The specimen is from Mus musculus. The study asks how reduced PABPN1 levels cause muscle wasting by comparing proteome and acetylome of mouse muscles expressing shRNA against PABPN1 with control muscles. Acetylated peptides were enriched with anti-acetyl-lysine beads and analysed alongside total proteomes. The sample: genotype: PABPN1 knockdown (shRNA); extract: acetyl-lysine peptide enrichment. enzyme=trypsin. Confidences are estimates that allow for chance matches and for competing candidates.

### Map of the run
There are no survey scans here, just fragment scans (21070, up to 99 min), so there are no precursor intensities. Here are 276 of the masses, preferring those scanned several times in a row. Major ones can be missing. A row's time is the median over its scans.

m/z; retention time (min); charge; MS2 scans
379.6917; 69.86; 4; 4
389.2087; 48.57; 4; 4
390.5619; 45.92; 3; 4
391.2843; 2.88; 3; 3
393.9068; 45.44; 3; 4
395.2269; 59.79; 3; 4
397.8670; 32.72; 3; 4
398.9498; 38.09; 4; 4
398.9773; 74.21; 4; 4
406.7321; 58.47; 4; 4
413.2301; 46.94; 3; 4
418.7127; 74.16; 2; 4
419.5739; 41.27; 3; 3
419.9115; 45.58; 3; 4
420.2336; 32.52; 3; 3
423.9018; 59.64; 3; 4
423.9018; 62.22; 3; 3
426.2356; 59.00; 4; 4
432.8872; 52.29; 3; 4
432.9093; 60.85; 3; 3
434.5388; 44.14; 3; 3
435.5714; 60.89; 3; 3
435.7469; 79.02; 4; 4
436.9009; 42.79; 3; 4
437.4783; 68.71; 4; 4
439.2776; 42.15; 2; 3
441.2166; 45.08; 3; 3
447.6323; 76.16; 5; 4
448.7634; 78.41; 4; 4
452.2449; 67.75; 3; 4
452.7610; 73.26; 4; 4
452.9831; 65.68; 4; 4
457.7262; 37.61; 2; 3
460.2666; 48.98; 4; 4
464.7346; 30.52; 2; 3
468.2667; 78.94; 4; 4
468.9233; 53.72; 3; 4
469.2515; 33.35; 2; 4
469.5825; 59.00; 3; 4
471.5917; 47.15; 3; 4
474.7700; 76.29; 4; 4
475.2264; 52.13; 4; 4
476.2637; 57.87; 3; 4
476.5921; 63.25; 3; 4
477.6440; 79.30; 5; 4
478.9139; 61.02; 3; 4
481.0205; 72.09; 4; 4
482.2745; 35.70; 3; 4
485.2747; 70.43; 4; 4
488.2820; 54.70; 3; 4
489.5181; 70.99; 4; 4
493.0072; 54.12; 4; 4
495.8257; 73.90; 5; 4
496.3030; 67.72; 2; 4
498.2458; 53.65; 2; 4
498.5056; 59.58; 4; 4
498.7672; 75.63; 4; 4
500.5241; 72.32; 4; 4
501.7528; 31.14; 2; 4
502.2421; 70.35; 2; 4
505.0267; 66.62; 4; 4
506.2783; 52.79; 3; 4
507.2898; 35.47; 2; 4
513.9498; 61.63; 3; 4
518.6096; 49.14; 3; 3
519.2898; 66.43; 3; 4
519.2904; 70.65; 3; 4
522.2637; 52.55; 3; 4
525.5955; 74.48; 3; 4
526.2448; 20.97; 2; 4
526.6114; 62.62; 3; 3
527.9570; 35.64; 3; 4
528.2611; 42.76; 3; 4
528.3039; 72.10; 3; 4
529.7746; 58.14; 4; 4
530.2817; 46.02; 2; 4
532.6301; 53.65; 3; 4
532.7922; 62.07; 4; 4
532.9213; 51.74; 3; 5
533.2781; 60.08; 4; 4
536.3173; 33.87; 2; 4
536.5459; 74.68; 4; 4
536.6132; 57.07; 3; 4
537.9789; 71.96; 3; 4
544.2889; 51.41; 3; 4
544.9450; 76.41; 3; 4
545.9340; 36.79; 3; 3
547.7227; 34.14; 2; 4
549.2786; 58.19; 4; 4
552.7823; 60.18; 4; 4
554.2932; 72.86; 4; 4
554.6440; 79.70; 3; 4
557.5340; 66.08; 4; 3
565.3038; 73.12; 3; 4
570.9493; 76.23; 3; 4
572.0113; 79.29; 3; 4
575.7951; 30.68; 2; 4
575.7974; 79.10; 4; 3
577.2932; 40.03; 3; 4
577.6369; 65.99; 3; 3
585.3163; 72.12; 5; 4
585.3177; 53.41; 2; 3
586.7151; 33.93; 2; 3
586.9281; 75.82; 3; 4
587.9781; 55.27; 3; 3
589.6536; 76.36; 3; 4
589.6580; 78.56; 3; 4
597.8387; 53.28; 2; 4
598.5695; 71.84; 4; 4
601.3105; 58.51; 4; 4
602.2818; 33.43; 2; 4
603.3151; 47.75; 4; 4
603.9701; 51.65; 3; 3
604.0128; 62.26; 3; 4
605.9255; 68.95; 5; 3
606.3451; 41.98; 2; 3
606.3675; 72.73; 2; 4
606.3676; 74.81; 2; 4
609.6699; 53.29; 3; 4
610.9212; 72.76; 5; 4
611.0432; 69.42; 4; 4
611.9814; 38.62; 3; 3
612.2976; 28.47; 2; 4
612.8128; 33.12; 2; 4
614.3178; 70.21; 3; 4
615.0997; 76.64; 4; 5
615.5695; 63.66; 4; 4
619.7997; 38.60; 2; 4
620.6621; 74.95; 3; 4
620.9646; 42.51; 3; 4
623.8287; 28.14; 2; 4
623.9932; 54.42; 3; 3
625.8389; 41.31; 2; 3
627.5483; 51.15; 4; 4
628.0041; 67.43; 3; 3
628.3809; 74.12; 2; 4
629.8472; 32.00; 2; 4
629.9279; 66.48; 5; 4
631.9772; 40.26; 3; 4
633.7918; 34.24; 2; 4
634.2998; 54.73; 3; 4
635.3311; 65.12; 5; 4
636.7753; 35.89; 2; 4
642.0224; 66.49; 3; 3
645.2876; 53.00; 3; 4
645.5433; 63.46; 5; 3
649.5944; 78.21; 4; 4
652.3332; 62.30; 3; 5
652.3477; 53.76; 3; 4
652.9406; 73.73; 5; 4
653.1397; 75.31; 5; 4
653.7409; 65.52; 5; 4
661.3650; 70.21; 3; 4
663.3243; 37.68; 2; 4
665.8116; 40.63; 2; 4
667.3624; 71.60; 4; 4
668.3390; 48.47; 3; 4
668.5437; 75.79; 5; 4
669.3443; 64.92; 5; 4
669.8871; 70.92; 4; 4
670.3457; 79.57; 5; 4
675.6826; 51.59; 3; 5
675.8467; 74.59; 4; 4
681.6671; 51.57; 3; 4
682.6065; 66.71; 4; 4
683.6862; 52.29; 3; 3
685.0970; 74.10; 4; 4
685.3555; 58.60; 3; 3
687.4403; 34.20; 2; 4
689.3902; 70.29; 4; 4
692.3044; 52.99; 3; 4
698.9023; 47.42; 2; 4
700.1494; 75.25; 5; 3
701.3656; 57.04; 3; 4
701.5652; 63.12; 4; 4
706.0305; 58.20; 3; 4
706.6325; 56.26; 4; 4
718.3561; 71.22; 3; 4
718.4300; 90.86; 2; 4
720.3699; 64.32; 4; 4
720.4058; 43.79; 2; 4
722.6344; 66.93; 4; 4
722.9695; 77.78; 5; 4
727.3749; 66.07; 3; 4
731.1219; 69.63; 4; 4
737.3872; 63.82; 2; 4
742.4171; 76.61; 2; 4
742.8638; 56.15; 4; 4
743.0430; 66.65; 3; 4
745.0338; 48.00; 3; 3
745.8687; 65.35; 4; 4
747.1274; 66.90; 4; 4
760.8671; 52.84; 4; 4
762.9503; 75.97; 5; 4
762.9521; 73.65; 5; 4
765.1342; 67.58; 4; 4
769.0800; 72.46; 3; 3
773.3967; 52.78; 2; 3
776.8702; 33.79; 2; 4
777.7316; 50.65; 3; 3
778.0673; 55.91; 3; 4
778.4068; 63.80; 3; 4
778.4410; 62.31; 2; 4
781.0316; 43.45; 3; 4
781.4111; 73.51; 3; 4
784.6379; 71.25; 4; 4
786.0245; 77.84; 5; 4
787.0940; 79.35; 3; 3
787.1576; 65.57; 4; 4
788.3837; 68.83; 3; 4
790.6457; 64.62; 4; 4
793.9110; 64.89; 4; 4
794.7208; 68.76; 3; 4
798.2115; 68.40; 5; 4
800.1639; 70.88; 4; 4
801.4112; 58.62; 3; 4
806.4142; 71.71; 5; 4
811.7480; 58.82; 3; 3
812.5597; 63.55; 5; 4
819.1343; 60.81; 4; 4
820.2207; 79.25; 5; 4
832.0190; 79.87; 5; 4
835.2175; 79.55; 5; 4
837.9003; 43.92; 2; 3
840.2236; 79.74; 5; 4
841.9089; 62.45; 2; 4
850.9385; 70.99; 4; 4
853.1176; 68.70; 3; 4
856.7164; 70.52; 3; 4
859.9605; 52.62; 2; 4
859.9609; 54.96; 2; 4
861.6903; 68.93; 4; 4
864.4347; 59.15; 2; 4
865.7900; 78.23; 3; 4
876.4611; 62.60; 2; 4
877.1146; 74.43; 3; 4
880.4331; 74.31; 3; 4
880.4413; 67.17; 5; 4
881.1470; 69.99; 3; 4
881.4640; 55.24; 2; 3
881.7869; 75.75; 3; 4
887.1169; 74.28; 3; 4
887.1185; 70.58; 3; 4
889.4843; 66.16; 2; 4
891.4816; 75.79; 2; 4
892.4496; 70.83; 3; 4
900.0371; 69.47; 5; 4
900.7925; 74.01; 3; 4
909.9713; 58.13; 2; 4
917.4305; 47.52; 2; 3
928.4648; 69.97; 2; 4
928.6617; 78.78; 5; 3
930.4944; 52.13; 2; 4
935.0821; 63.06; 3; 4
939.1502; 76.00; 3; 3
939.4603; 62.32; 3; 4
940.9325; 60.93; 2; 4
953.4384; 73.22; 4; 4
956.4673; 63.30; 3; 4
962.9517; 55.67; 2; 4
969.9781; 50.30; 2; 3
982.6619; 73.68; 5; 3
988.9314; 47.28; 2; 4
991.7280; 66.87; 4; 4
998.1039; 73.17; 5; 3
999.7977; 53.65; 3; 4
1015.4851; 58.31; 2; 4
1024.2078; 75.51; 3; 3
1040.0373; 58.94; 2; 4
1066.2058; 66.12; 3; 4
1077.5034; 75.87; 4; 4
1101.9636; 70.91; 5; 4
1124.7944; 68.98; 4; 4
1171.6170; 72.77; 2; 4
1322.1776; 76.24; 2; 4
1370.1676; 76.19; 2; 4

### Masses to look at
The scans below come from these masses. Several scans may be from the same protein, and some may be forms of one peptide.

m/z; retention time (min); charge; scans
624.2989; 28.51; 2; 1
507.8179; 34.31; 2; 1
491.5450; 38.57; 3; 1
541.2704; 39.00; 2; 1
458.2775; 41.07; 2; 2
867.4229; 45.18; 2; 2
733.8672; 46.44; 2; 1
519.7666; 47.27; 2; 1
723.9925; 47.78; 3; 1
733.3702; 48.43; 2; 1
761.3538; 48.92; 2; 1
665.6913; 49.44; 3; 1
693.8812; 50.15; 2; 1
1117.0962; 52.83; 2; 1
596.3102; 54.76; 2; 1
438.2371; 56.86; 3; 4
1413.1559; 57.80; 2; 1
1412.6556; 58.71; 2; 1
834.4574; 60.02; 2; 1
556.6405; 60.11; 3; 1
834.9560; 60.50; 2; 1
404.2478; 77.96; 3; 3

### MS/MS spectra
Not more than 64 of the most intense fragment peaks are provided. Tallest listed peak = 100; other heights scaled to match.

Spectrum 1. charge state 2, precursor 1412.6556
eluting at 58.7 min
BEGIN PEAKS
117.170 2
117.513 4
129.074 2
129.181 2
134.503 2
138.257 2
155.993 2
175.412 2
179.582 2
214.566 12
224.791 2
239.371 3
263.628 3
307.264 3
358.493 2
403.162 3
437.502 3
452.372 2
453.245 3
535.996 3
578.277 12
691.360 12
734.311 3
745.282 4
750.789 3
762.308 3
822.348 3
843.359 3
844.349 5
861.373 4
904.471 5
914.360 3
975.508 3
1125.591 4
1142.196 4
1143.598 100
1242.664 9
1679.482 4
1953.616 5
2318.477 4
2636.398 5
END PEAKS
Best candidate: GSNTC[+57.0215]ELVFEDC[+57.0215]K[+42.0106]VPAANVLSQESK 90%
Source protein: Isovaleryl-CoA dehydrogenase, mitochondrial (Ivd, Q9JHI5)
Fragment annotation: y5 578.28 | y6 691.36 | y8 904.47 | y9 975.51 | y11 1143.60 | y12 1242.66 | b7 762.31 | b8 861.37 | y11-H2O 1125.59 | b7-NH3 745.28 | b8-H2O 843.36 | b8-NH3 844.35 | a7 734.31 | internal C[+57.0215]EL 403.16 | internal PAANV 453.25

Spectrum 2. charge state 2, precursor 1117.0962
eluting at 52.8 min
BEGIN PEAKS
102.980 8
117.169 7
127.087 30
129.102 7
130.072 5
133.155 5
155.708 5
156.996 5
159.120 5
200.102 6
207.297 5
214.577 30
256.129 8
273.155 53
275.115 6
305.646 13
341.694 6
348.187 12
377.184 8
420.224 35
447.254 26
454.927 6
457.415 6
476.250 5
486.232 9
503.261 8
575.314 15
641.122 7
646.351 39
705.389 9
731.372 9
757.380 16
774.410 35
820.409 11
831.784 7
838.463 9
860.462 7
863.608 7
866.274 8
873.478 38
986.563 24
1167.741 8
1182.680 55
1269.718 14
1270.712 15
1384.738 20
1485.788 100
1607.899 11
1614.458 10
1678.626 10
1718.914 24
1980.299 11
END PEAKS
Best candidate: no reliable match

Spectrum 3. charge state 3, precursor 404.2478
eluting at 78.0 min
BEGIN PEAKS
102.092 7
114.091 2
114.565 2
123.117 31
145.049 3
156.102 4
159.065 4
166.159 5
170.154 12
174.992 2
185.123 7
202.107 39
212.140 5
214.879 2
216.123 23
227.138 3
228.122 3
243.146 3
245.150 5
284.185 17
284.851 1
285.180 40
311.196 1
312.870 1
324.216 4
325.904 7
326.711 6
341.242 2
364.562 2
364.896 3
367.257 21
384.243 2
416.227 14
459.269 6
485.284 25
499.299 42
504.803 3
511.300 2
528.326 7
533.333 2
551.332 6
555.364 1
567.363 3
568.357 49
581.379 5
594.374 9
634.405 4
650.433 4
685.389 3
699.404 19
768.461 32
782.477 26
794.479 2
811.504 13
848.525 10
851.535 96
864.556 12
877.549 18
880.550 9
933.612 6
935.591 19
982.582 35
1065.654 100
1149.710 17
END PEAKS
Best candidate: not identified

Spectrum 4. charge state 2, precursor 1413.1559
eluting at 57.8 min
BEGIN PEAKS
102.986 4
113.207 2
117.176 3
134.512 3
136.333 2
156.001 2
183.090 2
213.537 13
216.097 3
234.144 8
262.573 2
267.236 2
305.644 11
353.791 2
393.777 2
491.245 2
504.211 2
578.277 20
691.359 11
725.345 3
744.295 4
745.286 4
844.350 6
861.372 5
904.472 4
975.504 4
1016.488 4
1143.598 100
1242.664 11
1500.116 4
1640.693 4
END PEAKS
Best candidate: GSNTC[+57.0215]ELVFEDC[+57.0215]K[+42.0106]VPAANVLSQESK as its M+1 isotope 90%
Source protein: Isovaleryl-CoA dehydrogenase, mitochondrial (Ivd, Q9JHI5)
Fragment annotation: y2 234.14 | y4 491.25 | y5 578.28 | y6 691.36 | y8 904.47 | y9 975.50 | y11 1143.60 | y12 1242.66 | b8 861.37 | b7-H2O 744.30 | b7-NH3 745.29 | b8-NH3 844.35 | internal NT 216.10 | internal TC[+57.0215]EL 504.21

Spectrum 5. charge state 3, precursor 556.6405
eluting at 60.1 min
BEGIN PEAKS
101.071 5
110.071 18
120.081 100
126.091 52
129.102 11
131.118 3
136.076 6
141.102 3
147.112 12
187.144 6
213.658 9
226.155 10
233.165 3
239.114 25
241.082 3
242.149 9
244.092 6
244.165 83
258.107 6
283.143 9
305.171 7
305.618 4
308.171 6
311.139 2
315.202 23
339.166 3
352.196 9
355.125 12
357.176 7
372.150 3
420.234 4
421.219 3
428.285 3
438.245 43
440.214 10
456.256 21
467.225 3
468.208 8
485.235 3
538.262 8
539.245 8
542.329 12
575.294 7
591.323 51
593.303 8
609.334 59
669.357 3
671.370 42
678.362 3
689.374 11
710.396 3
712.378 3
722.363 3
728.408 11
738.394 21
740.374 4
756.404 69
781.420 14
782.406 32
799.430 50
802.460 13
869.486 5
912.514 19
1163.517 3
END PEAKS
Best candidate: HTISK[+42.0106]FLQENLAPK 99%
Source protein: Isovaleryl-CoA dehydrogenase, mitochondrial (Ivd, Q9JHI5)
Fragment annotation: y1 147.11 | y2 244.17 | y3 315.20 | y4 428.29 | y5 542.33 | y6 671.37 | y7 799.43 | y8 912.51 | b2 239.11 | b3 352.20 | b5 609.33 | b5^2+ 305.17 | b6 756.40 | b7 869.49 | y1-H2O 129.10 | y2-H2O 226.16 | y7-H2O 781.42 | y7-NH3 782.41 | b4-H2O 421.22 | b5-H2O 591.32 | b6-H2O 738.39 | a6 728.41 | internal LQ 242.15 | internal EN 244.09 | internal QE 258.11 | internal ENL-H2O 339.17 | internal ENL 357.18 | internal QEN 372.15 | internal LQEN 485.24 | imm. Q 101.07 | imm. H 110.07 | imm. F 120.08 | imm. K(ac)-NH3 126.09

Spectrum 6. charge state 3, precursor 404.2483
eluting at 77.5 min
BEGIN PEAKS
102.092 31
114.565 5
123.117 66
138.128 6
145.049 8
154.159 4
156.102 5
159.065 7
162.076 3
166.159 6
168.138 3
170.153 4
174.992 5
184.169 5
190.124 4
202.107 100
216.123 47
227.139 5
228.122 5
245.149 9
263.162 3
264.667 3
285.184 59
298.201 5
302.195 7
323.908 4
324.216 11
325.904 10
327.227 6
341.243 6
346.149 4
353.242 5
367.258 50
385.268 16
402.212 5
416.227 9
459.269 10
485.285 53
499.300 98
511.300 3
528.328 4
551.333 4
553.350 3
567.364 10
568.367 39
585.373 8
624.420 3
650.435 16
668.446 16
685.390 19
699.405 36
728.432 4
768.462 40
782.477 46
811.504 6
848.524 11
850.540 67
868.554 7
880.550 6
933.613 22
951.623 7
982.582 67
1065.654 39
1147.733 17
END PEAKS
Best candidate: unassigned

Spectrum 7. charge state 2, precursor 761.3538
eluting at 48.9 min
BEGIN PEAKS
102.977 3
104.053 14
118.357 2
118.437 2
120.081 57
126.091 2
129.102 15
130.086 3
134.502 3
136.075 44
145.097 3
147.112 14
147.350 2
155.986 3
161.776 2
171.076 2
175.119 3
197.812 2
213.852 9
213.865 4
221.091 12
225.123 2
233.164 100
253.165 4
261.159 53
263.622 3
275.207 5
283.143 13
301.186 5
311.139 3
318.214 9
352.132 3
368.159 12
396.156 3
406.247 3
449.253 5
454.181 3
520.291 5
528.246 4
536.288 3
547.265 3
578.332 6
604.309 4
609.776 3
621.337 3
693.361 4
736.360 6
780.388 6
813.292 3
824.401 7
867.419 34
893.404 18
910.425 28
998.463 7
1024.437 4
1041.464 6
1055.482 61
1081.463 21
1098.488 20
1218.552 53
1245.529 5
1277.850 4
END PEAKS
Best candidate: no confident match

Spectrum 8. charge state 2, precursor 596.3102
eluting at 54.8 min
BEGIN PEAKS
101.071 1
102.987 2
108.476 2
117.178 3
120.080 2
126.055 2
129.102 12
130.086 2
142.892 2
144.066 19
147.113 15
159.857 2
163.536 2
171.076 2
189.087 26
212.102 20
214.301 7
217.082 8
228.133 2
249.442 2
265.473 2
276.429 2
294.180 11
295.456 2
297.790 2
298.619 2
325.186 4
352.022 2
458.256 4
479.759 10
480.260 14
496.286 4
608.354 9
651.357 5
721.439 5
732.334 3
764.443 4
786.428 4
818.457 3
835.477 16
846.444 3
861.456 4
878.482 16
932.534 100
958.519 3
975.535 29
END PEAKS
Best candidate: not identified

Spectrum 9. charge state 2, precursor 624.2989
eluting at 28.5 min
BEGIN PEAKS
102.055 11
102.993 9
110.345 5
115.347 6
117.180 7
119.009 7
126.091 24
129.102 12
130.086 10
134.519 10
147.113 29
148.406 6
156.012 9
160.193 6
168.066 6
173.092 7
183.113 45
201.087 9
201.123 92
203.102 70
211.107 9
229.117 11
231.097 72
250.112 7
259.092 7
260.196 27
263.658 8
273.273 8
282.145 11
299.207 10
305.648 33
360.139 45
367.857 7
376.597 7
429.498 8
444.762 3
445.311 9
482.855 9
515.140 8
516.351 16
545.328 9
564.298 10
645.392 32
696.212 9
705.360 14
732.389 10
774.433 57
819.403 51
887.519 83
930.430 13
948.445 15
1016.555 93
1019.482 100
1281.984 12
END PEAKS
Best candidate: EVAENC[+57.0215]K[+42.0106]DIK 99%
Source protein: Isocitrate dehydrogenase [NAD] subunit alpha, mitochondrial (Idh3a, Q9D6R2)
Fragment annotation: y1 147.11 | y2 260.20 | y4 545.33 | y5 705.36 | y6 819.40 | y7 948.45 | y8 1019.48 | b2 229.12 | y1-H2O 129.10 | y1-NH3 130.09 | y7-H2O 930.43 | b2-H2O 211.11 | b3-H2O 282.15 | a1 102.06 | a2 201.12 | imm. K(ac)-NH3 126.09

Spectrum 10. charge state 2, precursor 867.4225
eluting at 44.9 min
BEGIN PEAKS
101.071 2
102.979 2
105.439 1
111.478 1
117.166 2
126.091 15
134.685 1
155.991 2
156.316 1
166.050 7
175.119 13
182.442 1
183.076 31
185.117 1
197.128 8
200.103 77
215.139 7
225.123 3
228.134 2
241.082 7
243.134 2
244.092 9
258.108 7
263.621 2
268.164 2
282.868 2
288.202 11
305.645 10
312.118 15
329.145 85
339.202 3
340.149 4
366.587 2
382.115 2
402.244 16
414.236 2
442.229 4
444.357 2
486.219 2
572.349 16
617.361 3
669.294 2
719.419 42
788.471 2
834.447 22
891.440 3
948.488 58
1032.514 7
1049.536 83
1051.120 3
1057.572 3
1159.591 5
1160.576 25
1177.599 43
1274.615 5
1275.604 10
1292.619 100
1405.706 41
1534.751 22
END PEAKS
Best candidate: AQEIDQTNDFK[+42.0106]NLR 99%
Source protein: Isovaleryl-CoA dehydrogenase, mitochondrial (Ivd, Q9JHI5)
Fragment annotation: y1 175.12 | y2 288.20 | y3 402.24 | y4 572.35 | y5 719.42 | y6 834.45 | y7 948.49 | y8 1049.54 | y9 1177.60 | y10 1292.62 | y11 1405.71 | y12 1534.75 | b2 200.10 | b3 329.15 | b4 442.23 | y8-NH3 1032.51 | y9-H2O 1159.59 | y9-NH3 1160.58 | y10-H2O 1274.62 | y10-NH3 1275.60 | b2-NH3 183.08 | b3-NH3 312.12 | a4 414.24 | internal EI-CO 215.14 | internal EI-H2O 225.12 | internal NL 228.13 | internal EI 243.13 | internal DQ 244.09 | internal QE 258.11 | internal QEID 486.22 | imm. Q 101.07 | imm. K(ac)-NH3 126.09

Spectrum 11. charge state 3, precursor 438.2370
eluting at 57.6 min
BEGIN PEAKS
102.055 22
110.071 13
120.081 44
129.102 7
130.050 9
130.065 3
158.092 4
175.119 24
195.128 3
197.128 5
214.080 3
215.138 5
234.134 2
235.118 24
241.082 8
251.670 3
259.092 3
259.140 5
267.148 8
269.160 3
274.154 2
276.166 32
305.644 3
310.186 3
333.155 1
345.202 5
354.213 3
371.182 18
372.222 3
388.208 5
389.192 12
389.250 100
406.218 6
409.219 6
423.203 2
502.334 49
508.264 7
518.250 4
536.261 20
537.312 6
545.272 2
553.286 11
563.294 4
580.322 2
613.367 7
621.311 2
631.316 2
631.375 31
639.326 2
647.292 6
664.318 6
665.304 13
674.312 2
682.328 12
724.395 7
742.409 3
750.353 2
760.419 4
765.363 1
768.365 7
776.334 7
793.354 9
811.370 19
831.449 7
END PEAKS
Best candidate: QYYK[+42.0106]WILTR 35%
Source protein: Chromodomain-helicase-DNA-binding protein 1 (Chd1, P40201) (or a close relative), if the peptide is right
Fragment annotation: y1 175.12 | y2 276.17 | y3 389.25 | y3^2+ 195.13 | y4 502.33 | y4^2+ 251.67 | b5 811.37 | y1-NH3 158.09 | y2-NH3 259.14 | y3-NH3 372.22

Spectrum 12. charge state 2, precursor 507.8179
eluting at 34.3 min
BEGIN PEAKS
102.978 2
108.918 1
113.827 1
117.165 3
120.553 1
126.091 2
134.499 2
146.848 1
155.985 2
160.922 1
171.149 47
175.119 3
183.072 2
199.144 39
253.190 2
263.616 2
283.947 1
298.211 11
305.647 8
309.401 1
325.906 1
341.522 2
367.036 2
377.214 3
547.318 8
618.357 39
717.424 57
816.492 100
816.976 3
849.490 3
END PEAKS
Best candidate: VVVVAK[+42.0106]TTR 99%
Source protein: NAD kinase 2, mitochondrial (Nadk2, Q8C5H8)
Fragment annotation: y1 175.12 | y3 377.21 | y4 547.32 | y5 618.36 | y6 717.42 | y7 816.49 | b2 199.14 | b3 298.21 | a2 171.15 | imm. K(ac)-NH3 126.09

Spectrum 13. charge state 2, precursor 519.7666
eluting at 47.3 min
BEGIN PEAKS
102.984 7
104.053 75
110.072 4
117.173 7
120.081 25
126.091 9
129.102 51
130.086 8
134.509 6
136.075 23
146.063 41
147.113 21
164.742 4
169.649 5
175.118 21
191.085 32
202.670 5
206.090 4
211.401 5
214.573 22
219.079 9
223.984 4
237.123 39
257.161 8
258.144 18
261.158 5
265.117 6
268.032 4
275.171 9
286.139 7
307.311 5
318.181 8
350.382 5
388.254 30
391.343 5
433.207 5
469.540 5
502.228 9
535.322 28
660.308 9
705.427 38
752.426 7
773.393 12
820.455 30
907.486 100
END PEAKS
Best candidate: MSDGLFLQK 99%
Source protein: Isocitrate dehydrogenase [NAD] subunit alpha, mitochondrial (Idh3a, Q9D6R2)
Fragment annotation: y1 147.11 | y2 275.17 | y3 388.25 | y4 535.32 | y6 705.43 | y7 820.46 | y8 907.49 | b2 219.08 | y1-H2O 129.10 | y1-NH3 130.09 | y2-H2O 257.16 | y2-NH3 258.14 | a2 191.09 | internal LF 261.16 | internal DGL 286.14 | internal GLF 318.18 | internal DGLF 433.21 | imm. M 104.05 | imm. F 120.08

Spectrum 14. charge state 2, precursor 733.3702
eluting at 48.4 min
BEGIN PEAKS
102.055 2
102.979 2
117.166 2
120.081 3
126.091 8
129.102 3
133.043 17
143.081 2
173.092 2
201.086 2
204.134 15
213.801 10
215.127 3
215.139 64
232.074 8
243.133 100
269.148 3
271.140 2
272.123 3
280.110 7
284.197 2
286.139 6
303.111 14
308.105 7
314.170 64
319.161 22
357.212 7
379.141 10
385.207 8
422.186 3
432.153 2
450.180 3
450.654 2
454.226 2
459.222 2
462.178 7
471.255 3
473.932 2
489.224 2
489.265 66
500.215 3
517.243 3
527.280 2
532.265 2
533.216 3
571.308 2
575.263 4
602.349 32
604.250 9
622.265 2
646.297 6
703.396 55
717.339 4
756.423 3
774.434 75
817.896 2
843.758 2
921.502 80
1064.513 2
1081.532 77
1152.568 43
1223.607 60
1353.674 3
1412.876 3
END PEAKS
Best candidate: IEAAC[+57.0215]FATIK[+42.0106]DGK 99%
Source protein: Isocitrate dehydrogenase [NAD] subunit alpha, mitochondrial (Idh3a, Q9D6R2)
Fragment annotation: y2 204.13 | y3 319.16 | y4 489.27 | y5 602.35 | y6 703.40 | y7 774.43 | y8 921.50 | y9 1081.53 | y10 1152.57 | y11 1223.61 | b2 243.13 | b3 314.17 | b4 385.21 | y1-H2O 129.10 | y4-H2O 471.26 | y7-H2O 756.42 | y9-NH3 1064.51 | y9-H2O^2+ 532.27 | a2 215.14 | a4 357.21 | internal AA 143.08 | internal AT 173.09 | internal EA 201.09 | internal AC[+57.0215] 232.07 | internal EAA 272.12 | internal C[+57.0215]F-CO 280.11 | internal IK[+42.0106] 284.20 | internal K[+42.0106]D 286.14 | internal AAC[+57.0215] 303.11 | internal C[+57.0215]F 308.11 | internal AC[+57.0215]F 379.14 | internal EAAC[+57.0215] 432.15 | internal AAC[+57.0215]F 450.18 | imm. E 102.06 | imm. F 120.08 | imm. K(ac)-NH3 126.09 | imm. C(cam) 133.04

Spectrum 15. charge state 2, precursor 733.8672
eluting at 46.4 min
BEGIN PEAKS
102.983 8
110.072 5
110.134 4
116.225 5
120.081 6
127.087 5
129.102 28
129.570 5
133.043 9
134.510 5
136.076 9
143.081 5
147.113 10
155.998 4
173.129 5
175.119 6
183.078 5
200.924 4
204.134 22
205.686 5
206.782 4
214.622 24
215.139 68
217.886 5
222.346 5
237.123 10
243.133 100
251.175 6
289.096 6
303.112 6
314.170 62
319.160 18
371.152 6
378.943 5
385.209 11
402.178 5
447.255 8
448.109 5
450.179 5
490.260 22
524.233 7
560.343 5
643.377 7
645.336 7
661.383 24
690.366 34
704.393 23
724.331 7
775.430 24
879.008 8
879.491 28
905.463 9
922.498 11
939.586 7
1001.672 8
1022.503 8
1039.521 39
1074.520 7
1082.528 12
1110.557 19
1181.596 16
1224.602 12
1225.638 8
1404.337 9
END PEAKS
Relative to scan 14, this peptide measures about 0.99 Da heavier. Shared peaks include that scan's b2, b3, b4, y2 and y3. Moved by the same mass: that scan's y4 to 490.26, y6 to 704.39, y7 to 775.43, y8 to 922.50, y9 to 1082.53.
Best candidate: IEAAC[+57.0215]FATIK[+43.0058]DGK 85%
Source protein: Isocitrate dehydrogenase [NAD] subunit alpha, mitochondrial (Idh3a, Q9D6R2)
Fragment annotation: y1 147.11 | y2 204.13 | y3 319.16 | y4 490.26 | y6 704.39 | y7 775.43 | y8 922.50 | y9 1082.53 | y11 1224.60 | b2 243.13 | b3 314.17 | b4 385.21 | y1-H2O 129.10 | y8-NH3 905.46 | a2 215.14 | internal AA 143.08 | internal AAC[+57.0215] 303.11 | internal AAC[+57.0215]F 450.18 | imm. F 120.08 | imm. C(cam) 133.04

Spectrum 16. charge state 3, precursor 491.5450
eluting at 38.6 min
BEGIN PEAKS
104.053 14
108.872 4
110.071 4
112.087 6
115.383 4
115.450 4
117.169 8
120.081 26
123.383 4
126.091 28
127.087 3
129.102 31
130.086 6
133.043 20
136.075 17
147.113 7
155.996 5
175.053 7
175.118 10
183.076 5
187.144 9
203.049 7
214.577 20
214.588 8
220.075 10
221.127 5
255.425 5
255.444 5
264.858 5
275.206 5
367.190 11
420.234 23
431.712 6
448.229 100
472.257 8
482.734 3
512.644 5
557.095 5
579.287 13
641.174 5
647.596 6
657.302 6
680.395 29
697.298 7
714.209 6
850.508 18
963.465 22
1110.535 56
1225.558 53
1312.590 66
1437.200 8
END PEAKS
Best candidate: C[+57.0215]SDFTEEIC[+57.0215]RR 99%
Source protein: Isocitrate dehydrogenase [NAD] subunit alpha, mitochondrial (Idh3a, Q9D6R2)
Fragment annotation: y1 175.12 | y5^2+ 367.19 | y6^2+ 431.71 | y7 963.47 | y8 1110.54 | y9 1225.56 | y10 1312.59 | a1 133.04 | a2 220.08 | imm. R-NH3 112.09 | imm. F 120.08

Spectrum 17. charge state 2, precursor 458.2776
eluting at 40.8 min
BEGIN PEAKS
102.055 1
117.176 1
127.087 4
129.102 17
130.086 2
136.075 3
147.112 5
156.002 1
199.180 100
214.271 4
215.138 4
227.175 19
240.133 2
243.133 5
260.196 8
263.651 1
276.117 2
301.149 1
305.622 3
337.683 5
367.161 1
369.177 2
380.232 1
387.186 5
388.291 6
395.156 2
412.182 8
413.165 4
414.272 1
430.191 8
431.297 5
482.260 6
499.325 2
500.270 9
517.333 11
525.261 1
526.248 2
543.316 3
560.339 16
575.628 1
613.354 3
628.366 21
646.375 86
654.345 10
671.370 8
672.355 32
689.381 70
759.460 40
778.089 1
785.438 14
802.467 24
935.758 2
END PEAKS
Best candidate: LIEEKVGK 95%
Source protein: LINE-1 retrotransposable element ORF2 protein (Pol, P11369)
Fragment annotation: y1 147.11 | y4 431.30 | y5 560.34 | y6 689.38 | y7 802.47 | b2 227.18 | b5 613.35 | y1-H2O 129.10 | y1-NH3 130.09 | y4-NH3 414.27 | y5-NH3 543.32 | y6-H2O 671.37 | y6-NH3 672.36 | y7-NH3 785.44 | a2 199.18 | internal IE-CO 215.14 | internal IE 243.13 | internal EEK-H2O 369.18 | internal EEK 387.19 | internal IEEK 500.27 | imm. E 102.06

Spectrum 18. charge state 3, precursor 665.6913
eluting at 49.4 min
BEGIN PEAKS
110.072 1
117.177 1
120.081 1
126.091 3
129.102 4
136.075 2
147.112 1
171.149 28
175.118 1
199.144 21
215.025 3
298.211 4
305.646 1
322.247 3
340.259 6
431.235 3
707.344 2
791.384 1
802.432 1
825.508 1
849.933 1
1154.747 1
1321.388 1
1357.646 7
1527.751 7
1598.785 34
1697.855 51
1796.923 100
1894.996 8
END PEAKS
Against scan 12, this peptide measures about 980.43 Da heavier. Shared peaks include that scan's b2, b3 and y1. Moved by the same mass: that scan's y3 to 1357.65 (y10 here), y4 to 1527.75 (y11 here), y5 to 1598.79 (y12 here), y6 to 1697.86 (y13 here), y7 to 1796.92 (y14 here).
Best candidate: VVVVAK[+42.0106]TTRYEFEQQR 99%
Source protein: NAD kinase 2, mitochondrial (Nadk2, Q8C5H8)
Fragment annotation: y1 175.12 | y3 431.24 | y5 707.34 | y10 1357.65 | y11 1527.75 | y12 1598.79 | y13 1697.86 | y14 1796.92 | b2 199.14 | b3 298.21 | y12-NH3^2+ 791.38 | a2 171.15 | imm. F 120.08 | imm. K(ac)-NH3 126.09 | imm. Y 136.08

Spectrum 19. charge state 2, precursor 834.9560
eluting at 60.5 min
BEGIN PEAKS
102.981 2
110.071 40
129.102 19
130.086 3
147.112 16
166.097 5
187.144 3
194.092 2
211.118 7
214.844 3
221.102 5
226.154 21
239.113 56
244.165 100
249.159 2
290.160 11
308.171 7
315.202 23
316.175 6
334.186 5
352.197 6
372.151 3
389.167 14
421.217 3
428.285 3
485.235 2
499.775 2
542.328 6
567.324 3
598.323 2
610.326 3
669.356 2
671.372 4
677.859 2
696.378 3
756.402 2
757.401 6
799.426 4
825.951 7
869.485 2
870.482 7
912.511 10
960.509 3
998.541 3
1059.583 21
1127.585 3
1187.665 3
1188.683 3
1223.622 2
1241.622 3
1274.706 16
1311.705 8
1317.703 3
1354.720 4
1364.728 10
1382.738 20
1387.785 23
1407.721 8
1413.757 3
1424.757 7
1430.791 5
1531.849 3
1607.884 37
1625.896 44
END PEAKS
Compared with scan 5, the neutral mass is about 1.00 Da heavier. Shared peaks include that scan's y1, y2, y3, y4, y5, y6, y7 and y8. Shifted by that mass: that scan's b5 to 610.33, b6 to 757.40, b7 to 870.48.
Best candidate: HTISK[+43.0058]FLQENLAPK 90%
Source protein: Isovaleryl-CoA dehydrogenase, mitochondrial (Ivd, Q9JHI5)
Fragment annotation: y1 147.11 | y2 244.17 | y3 315.20 | y4 428.29 | y5 542.33 | y6 671.37 | y7 799.43 | y8 912.51 | y9 1059.58 | y11 1317.70 | y12 1430.79 | y13 1531.85 | b2 239.11 | b3 352.20 | b5 610.33 | b6 757.40 | b7 870.48 | b8 998.54 | b8^2+ 499.78 | b9 1127.59 | b10 1241.62 | b11 1354.72 | b11^2+ 677.86 | y1-H2O 129.10 | y1-NH3 130.09 | y2-H2O 226.15 | y12-NH3 1413.76 | b2-H2O 221.10 | b3-H2O 334.19 | b4-H2O 421.22 | b10-H2O 1223.62 | b12-H2O 1407.72 | a2 211.12 | precursor-H2O^2+ 825.95 | internal QEN 372.15 | internal LQEN 485.24 | imm. H 110.07

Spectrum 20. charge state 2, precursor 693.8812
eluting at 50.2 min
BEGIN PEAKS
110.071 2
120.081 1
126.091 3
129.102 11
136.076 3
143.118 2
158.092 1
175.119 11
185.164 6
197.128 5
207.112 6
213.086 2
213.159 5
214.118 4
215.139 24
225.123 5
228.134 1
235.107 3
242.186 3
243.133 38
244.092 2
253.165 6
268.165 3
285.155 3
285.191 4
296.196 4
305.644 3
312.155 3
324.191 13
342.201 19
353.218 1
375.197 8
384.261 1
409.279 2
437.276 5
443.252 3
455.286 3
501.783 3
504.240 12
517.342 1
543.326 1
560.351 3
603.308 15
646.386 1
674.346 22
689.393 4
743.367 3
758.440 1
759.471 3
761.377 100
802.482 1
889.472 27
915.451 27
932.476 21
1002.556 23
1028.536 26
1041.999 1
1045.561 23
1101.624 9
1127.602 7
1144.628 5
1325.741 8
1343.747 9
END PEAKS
Best candidate: ELVLK[+43.0058]SAVEAER 90%
Source protein: Dolichyl-diphosphooligosaccharide--protein glycosyltransferase subunit 1 (Rpn1, Q91YQ5)
Fragment annotation: y1 175.12 | y3 375.20 | y4 504.24 | y5 603.31 | y6 674.35 | y7 761.38 | y8 932.48 | y9 1045.56 | y10 1144.63 | b2 243.13 | b3 342.20 | b4 455.29 | y1-NH3 158.09 | y7-H2O 743.37 | y8-NH3 915.45 | y9-NH3 1028.54 | y10-NH3 1127.60 | b2-H2O 225.12 | b3-H2O 324.19 | b4-H2O 437.28 | a2 215.14 | internal LV-CO 185.16 | internal LV 213.16 | internal LK[+43.0058] 285.19 | internal VLK[+43.0058] 384.26

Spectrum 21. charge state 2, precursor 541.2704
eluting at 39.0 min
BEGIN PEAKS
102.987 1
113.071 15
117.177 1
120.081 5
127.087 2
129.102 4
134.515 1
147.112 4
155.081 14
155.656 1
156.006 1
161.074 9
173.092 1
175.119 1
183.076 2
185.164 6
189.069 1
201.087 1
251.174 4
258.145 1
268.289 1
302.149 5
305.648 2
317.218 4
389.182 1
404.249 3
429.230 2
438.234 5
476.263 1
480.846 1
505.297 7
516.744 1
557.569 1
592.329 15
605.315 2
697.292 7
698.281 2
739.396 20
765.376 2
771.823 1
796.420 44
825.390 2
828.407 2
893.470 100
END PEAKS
Best candidate: GMPGFSTSK[+42.0106]K 99%
Source protein: Isovaleryl-CoA dehydrogenase, mitochondrial (Ivd, Q9JHI5)
Fragment annotation: y1 147.11 | y2 317.22 | y3 404.25 | y4 505.30 | y5 592.33 | y6 739.40 | y7 796.42 | y8 893.47 | b2 189.07 | y1-H2O 129.10 | y8-H2O^2+ 438.23 | a2 161.07 | internal PG-CO 127.09 | internal PG 155.08 | internal SK[+42.0106] 258.15 | internal PGF 302.15 | internal PGFS 389.18 | imm. F 120.08

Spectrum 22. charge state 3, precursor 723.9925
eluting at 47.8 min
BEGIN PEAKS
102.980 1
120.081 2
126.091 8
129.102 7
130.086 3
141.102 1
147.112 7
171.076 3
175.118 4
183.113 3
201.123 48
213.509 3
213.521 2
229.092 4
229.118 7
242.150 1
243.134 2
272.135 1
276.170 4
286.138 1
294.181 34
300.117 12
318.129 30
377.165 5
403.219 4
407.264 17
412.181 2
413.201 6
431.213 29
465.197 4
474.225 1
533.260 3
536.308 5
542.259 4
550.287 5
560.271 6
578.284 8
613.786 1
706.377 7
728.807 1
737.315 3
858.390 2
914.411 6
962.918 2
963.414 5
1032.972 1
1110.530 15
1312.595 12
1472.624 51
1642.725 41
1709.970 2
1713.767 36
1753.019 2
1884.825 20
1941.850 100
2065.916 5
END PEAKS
Against scan 16, this peptide measures about 697.34 Da heavier. Recurring here: that scan's y1, y8 and y10.
Best candidate: DLGGNAK[+42.0106]C[+57.0215]SDFTEEIC[+57.0215]RR 99%
Source protein: Isocitrate dehydrogenase [NAD] subunit alpha, mitochondrial (Idh3a, Q9D6R2)
Fragment annotation: y1 175.12 | y8 1110.53 | y10 1312.60 | y11 1472.62 | y12 1642.73 | y13 1713.77 | y14^2+ 914.41 | y15 1884.83 | y16 1941.85 | b2 229.12 | b3 286.14 | y3-NH3 474.23 | y16-NH3^2+ 962.92 | a2 201.12 | internal GGN 229.09 | internal AK[+42.0106] 242.15 | internal EI 243.13 | imm. F 120.08 | imm. K(ac)-NH3 126.09

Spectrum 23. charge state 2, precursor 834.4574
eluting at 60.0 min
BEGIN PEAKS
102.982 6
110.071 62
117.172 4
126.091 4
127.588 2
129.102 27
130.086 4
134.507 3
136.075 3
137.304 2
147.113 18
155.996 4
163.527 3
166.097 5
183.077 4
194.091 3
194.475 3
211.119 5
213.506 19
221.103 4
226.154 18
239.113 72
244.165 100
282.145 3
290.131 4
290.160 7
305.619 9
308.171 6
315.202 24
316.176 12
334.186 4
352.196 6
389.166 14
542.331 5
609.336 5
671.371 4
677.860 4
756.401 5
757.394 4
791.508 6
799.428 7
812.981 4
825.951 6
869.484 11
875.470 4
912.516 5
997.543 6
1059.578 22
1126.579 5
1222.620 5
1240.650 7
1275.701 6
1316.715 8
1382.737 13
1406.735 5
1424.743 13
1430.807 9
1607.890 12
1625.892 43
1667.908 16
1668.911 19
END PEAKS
Same neutral mass as scan 5, at another charge and at about the same time. Shared peaks include that scan's b7, y1, y2, y3, y5, y6, y7 and y8.
Best candidate: HTISK[+42.0106]FLQENLAPK 99%
Source protein: Isovaleryl-CoA dehydrogenase, mitochondrial (Ivd, Q9JHI5)
Fragment annotation: y1 147.11 | y2 244.17 | y3 315.20 | y5 542.33 | y6 671.37 | y7 799.43 | y8 912.52 | y9 1059.58 | y11 1316.72 | b2 239.11 | b3 352.20 | b5 609.34 | b6 756.40 | b7 869.48 | b8 997.54 | b9 1126.58 | b12 1424.74 | y1-H2O 129.10 | y1-NH3 130.09 | y2-H2O 226.15 | b2-H2O 221.10 | b3-H2O 334.19 | b10-H2O 1222.62 | b12-H2O 1406.74 | a2 211.12 | precursor-NH3^2+ 825.95 | precursor 1667.91 | imm. H 110.07 | imm. K(ac)-NH3 126.09 | precursor iso1 1668.91

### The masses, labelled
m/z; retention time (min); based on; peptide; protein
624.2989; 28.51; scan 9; EVAENC[+57.0215]K[+42.0106]DIK; Idh3a
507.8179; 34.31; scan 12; VVVVAK[+42.0106]TTR; Nadk2
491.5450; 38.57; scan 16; C[+57.0215]SDFTEEIC[+57.0215]RR; Idh3a
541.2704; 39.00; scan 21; GMPGFSTSK[+42.0106]K; Ivd
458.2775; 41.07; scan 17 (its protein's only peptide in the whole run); LIEEKVGK; Pol (rests on one peptide)
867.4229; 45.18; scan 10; AQEIDQTNDFK[+42.0106]NLR; Ivd
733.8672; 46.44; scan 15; IEAAC[+57.0215]FATIK[+43.0058]DGK; Idh3a
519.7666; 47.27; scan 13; MSDGLFLQK; Idh3a
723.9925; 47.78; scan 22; DLGGNAK[+42.0106]C[+57.0215]SDFTEEIC[+57.0215]RR; Idh3a
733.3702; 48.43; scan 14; IEAAC[+57.0215]FATIK[+42.0106]DGK; Idh3a
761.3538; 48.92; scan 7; unknown; -
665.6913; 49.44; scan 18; VVVVAK[+42.0106]TTRYEFEQQR; Nadk2
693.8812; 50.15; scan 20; ELVLK[+43.0058]SAVEAER; Rpn1
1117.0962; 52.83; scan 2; unknown; -
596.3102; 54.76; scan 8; unknown; -
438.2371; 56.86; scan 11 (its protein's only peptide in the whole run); QYYK[+42.0106]WILTR (only a guess); Chd1 (or a close relative), if the peptide is right (rests on one peptide)
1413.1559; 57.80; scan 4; GSNTC[+57.0215]ELVFEDC[+57.0215]K[+42.0106]VPAANVLSQESK as its M+1 isotope; Ivd
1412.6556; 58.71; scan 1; GSNTC[+57.0215]ELVFEDC[+57.0215]K[+42.0106]VPAANVLSQESK; Ivd
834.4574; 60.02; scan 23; HTISK[+42.0106]FLQENLAPK; Ivd
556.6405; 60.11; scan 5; HTISK[+42.0106]FLQENLAPK; Ivd
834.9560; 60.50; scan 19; HTISK[+43.0058]FLQENLAPK; Ivd
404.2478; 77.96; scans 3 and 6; unknown; -

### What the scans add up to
- Scans 1, 4, 5, 10, 19, 21 and 23: 4 peptides of Isovaleryl-CoA dehydrogenase, mitochondrial (Ivd, Q9JHI5). These scans cover residues 52-79, 231-240 and 248-272 of its 424 residues.
- Scans 9, 13, 14, 15, 16 and 22: 5 peptides of Isocitrate dehydrogenase [NAD] subunit alpha, mitochondrial (Idh3a, Q9D6R2). These scans cover residues 206-214, 217-226, 327-339 and 344-361 of its 366 residues.
- Scans 12 and 18: 2 peptides of NAD kinase 2, mitochondrial (Nadk2, Q8C5H8). These scans cover residues 59-74 of its 452 residues.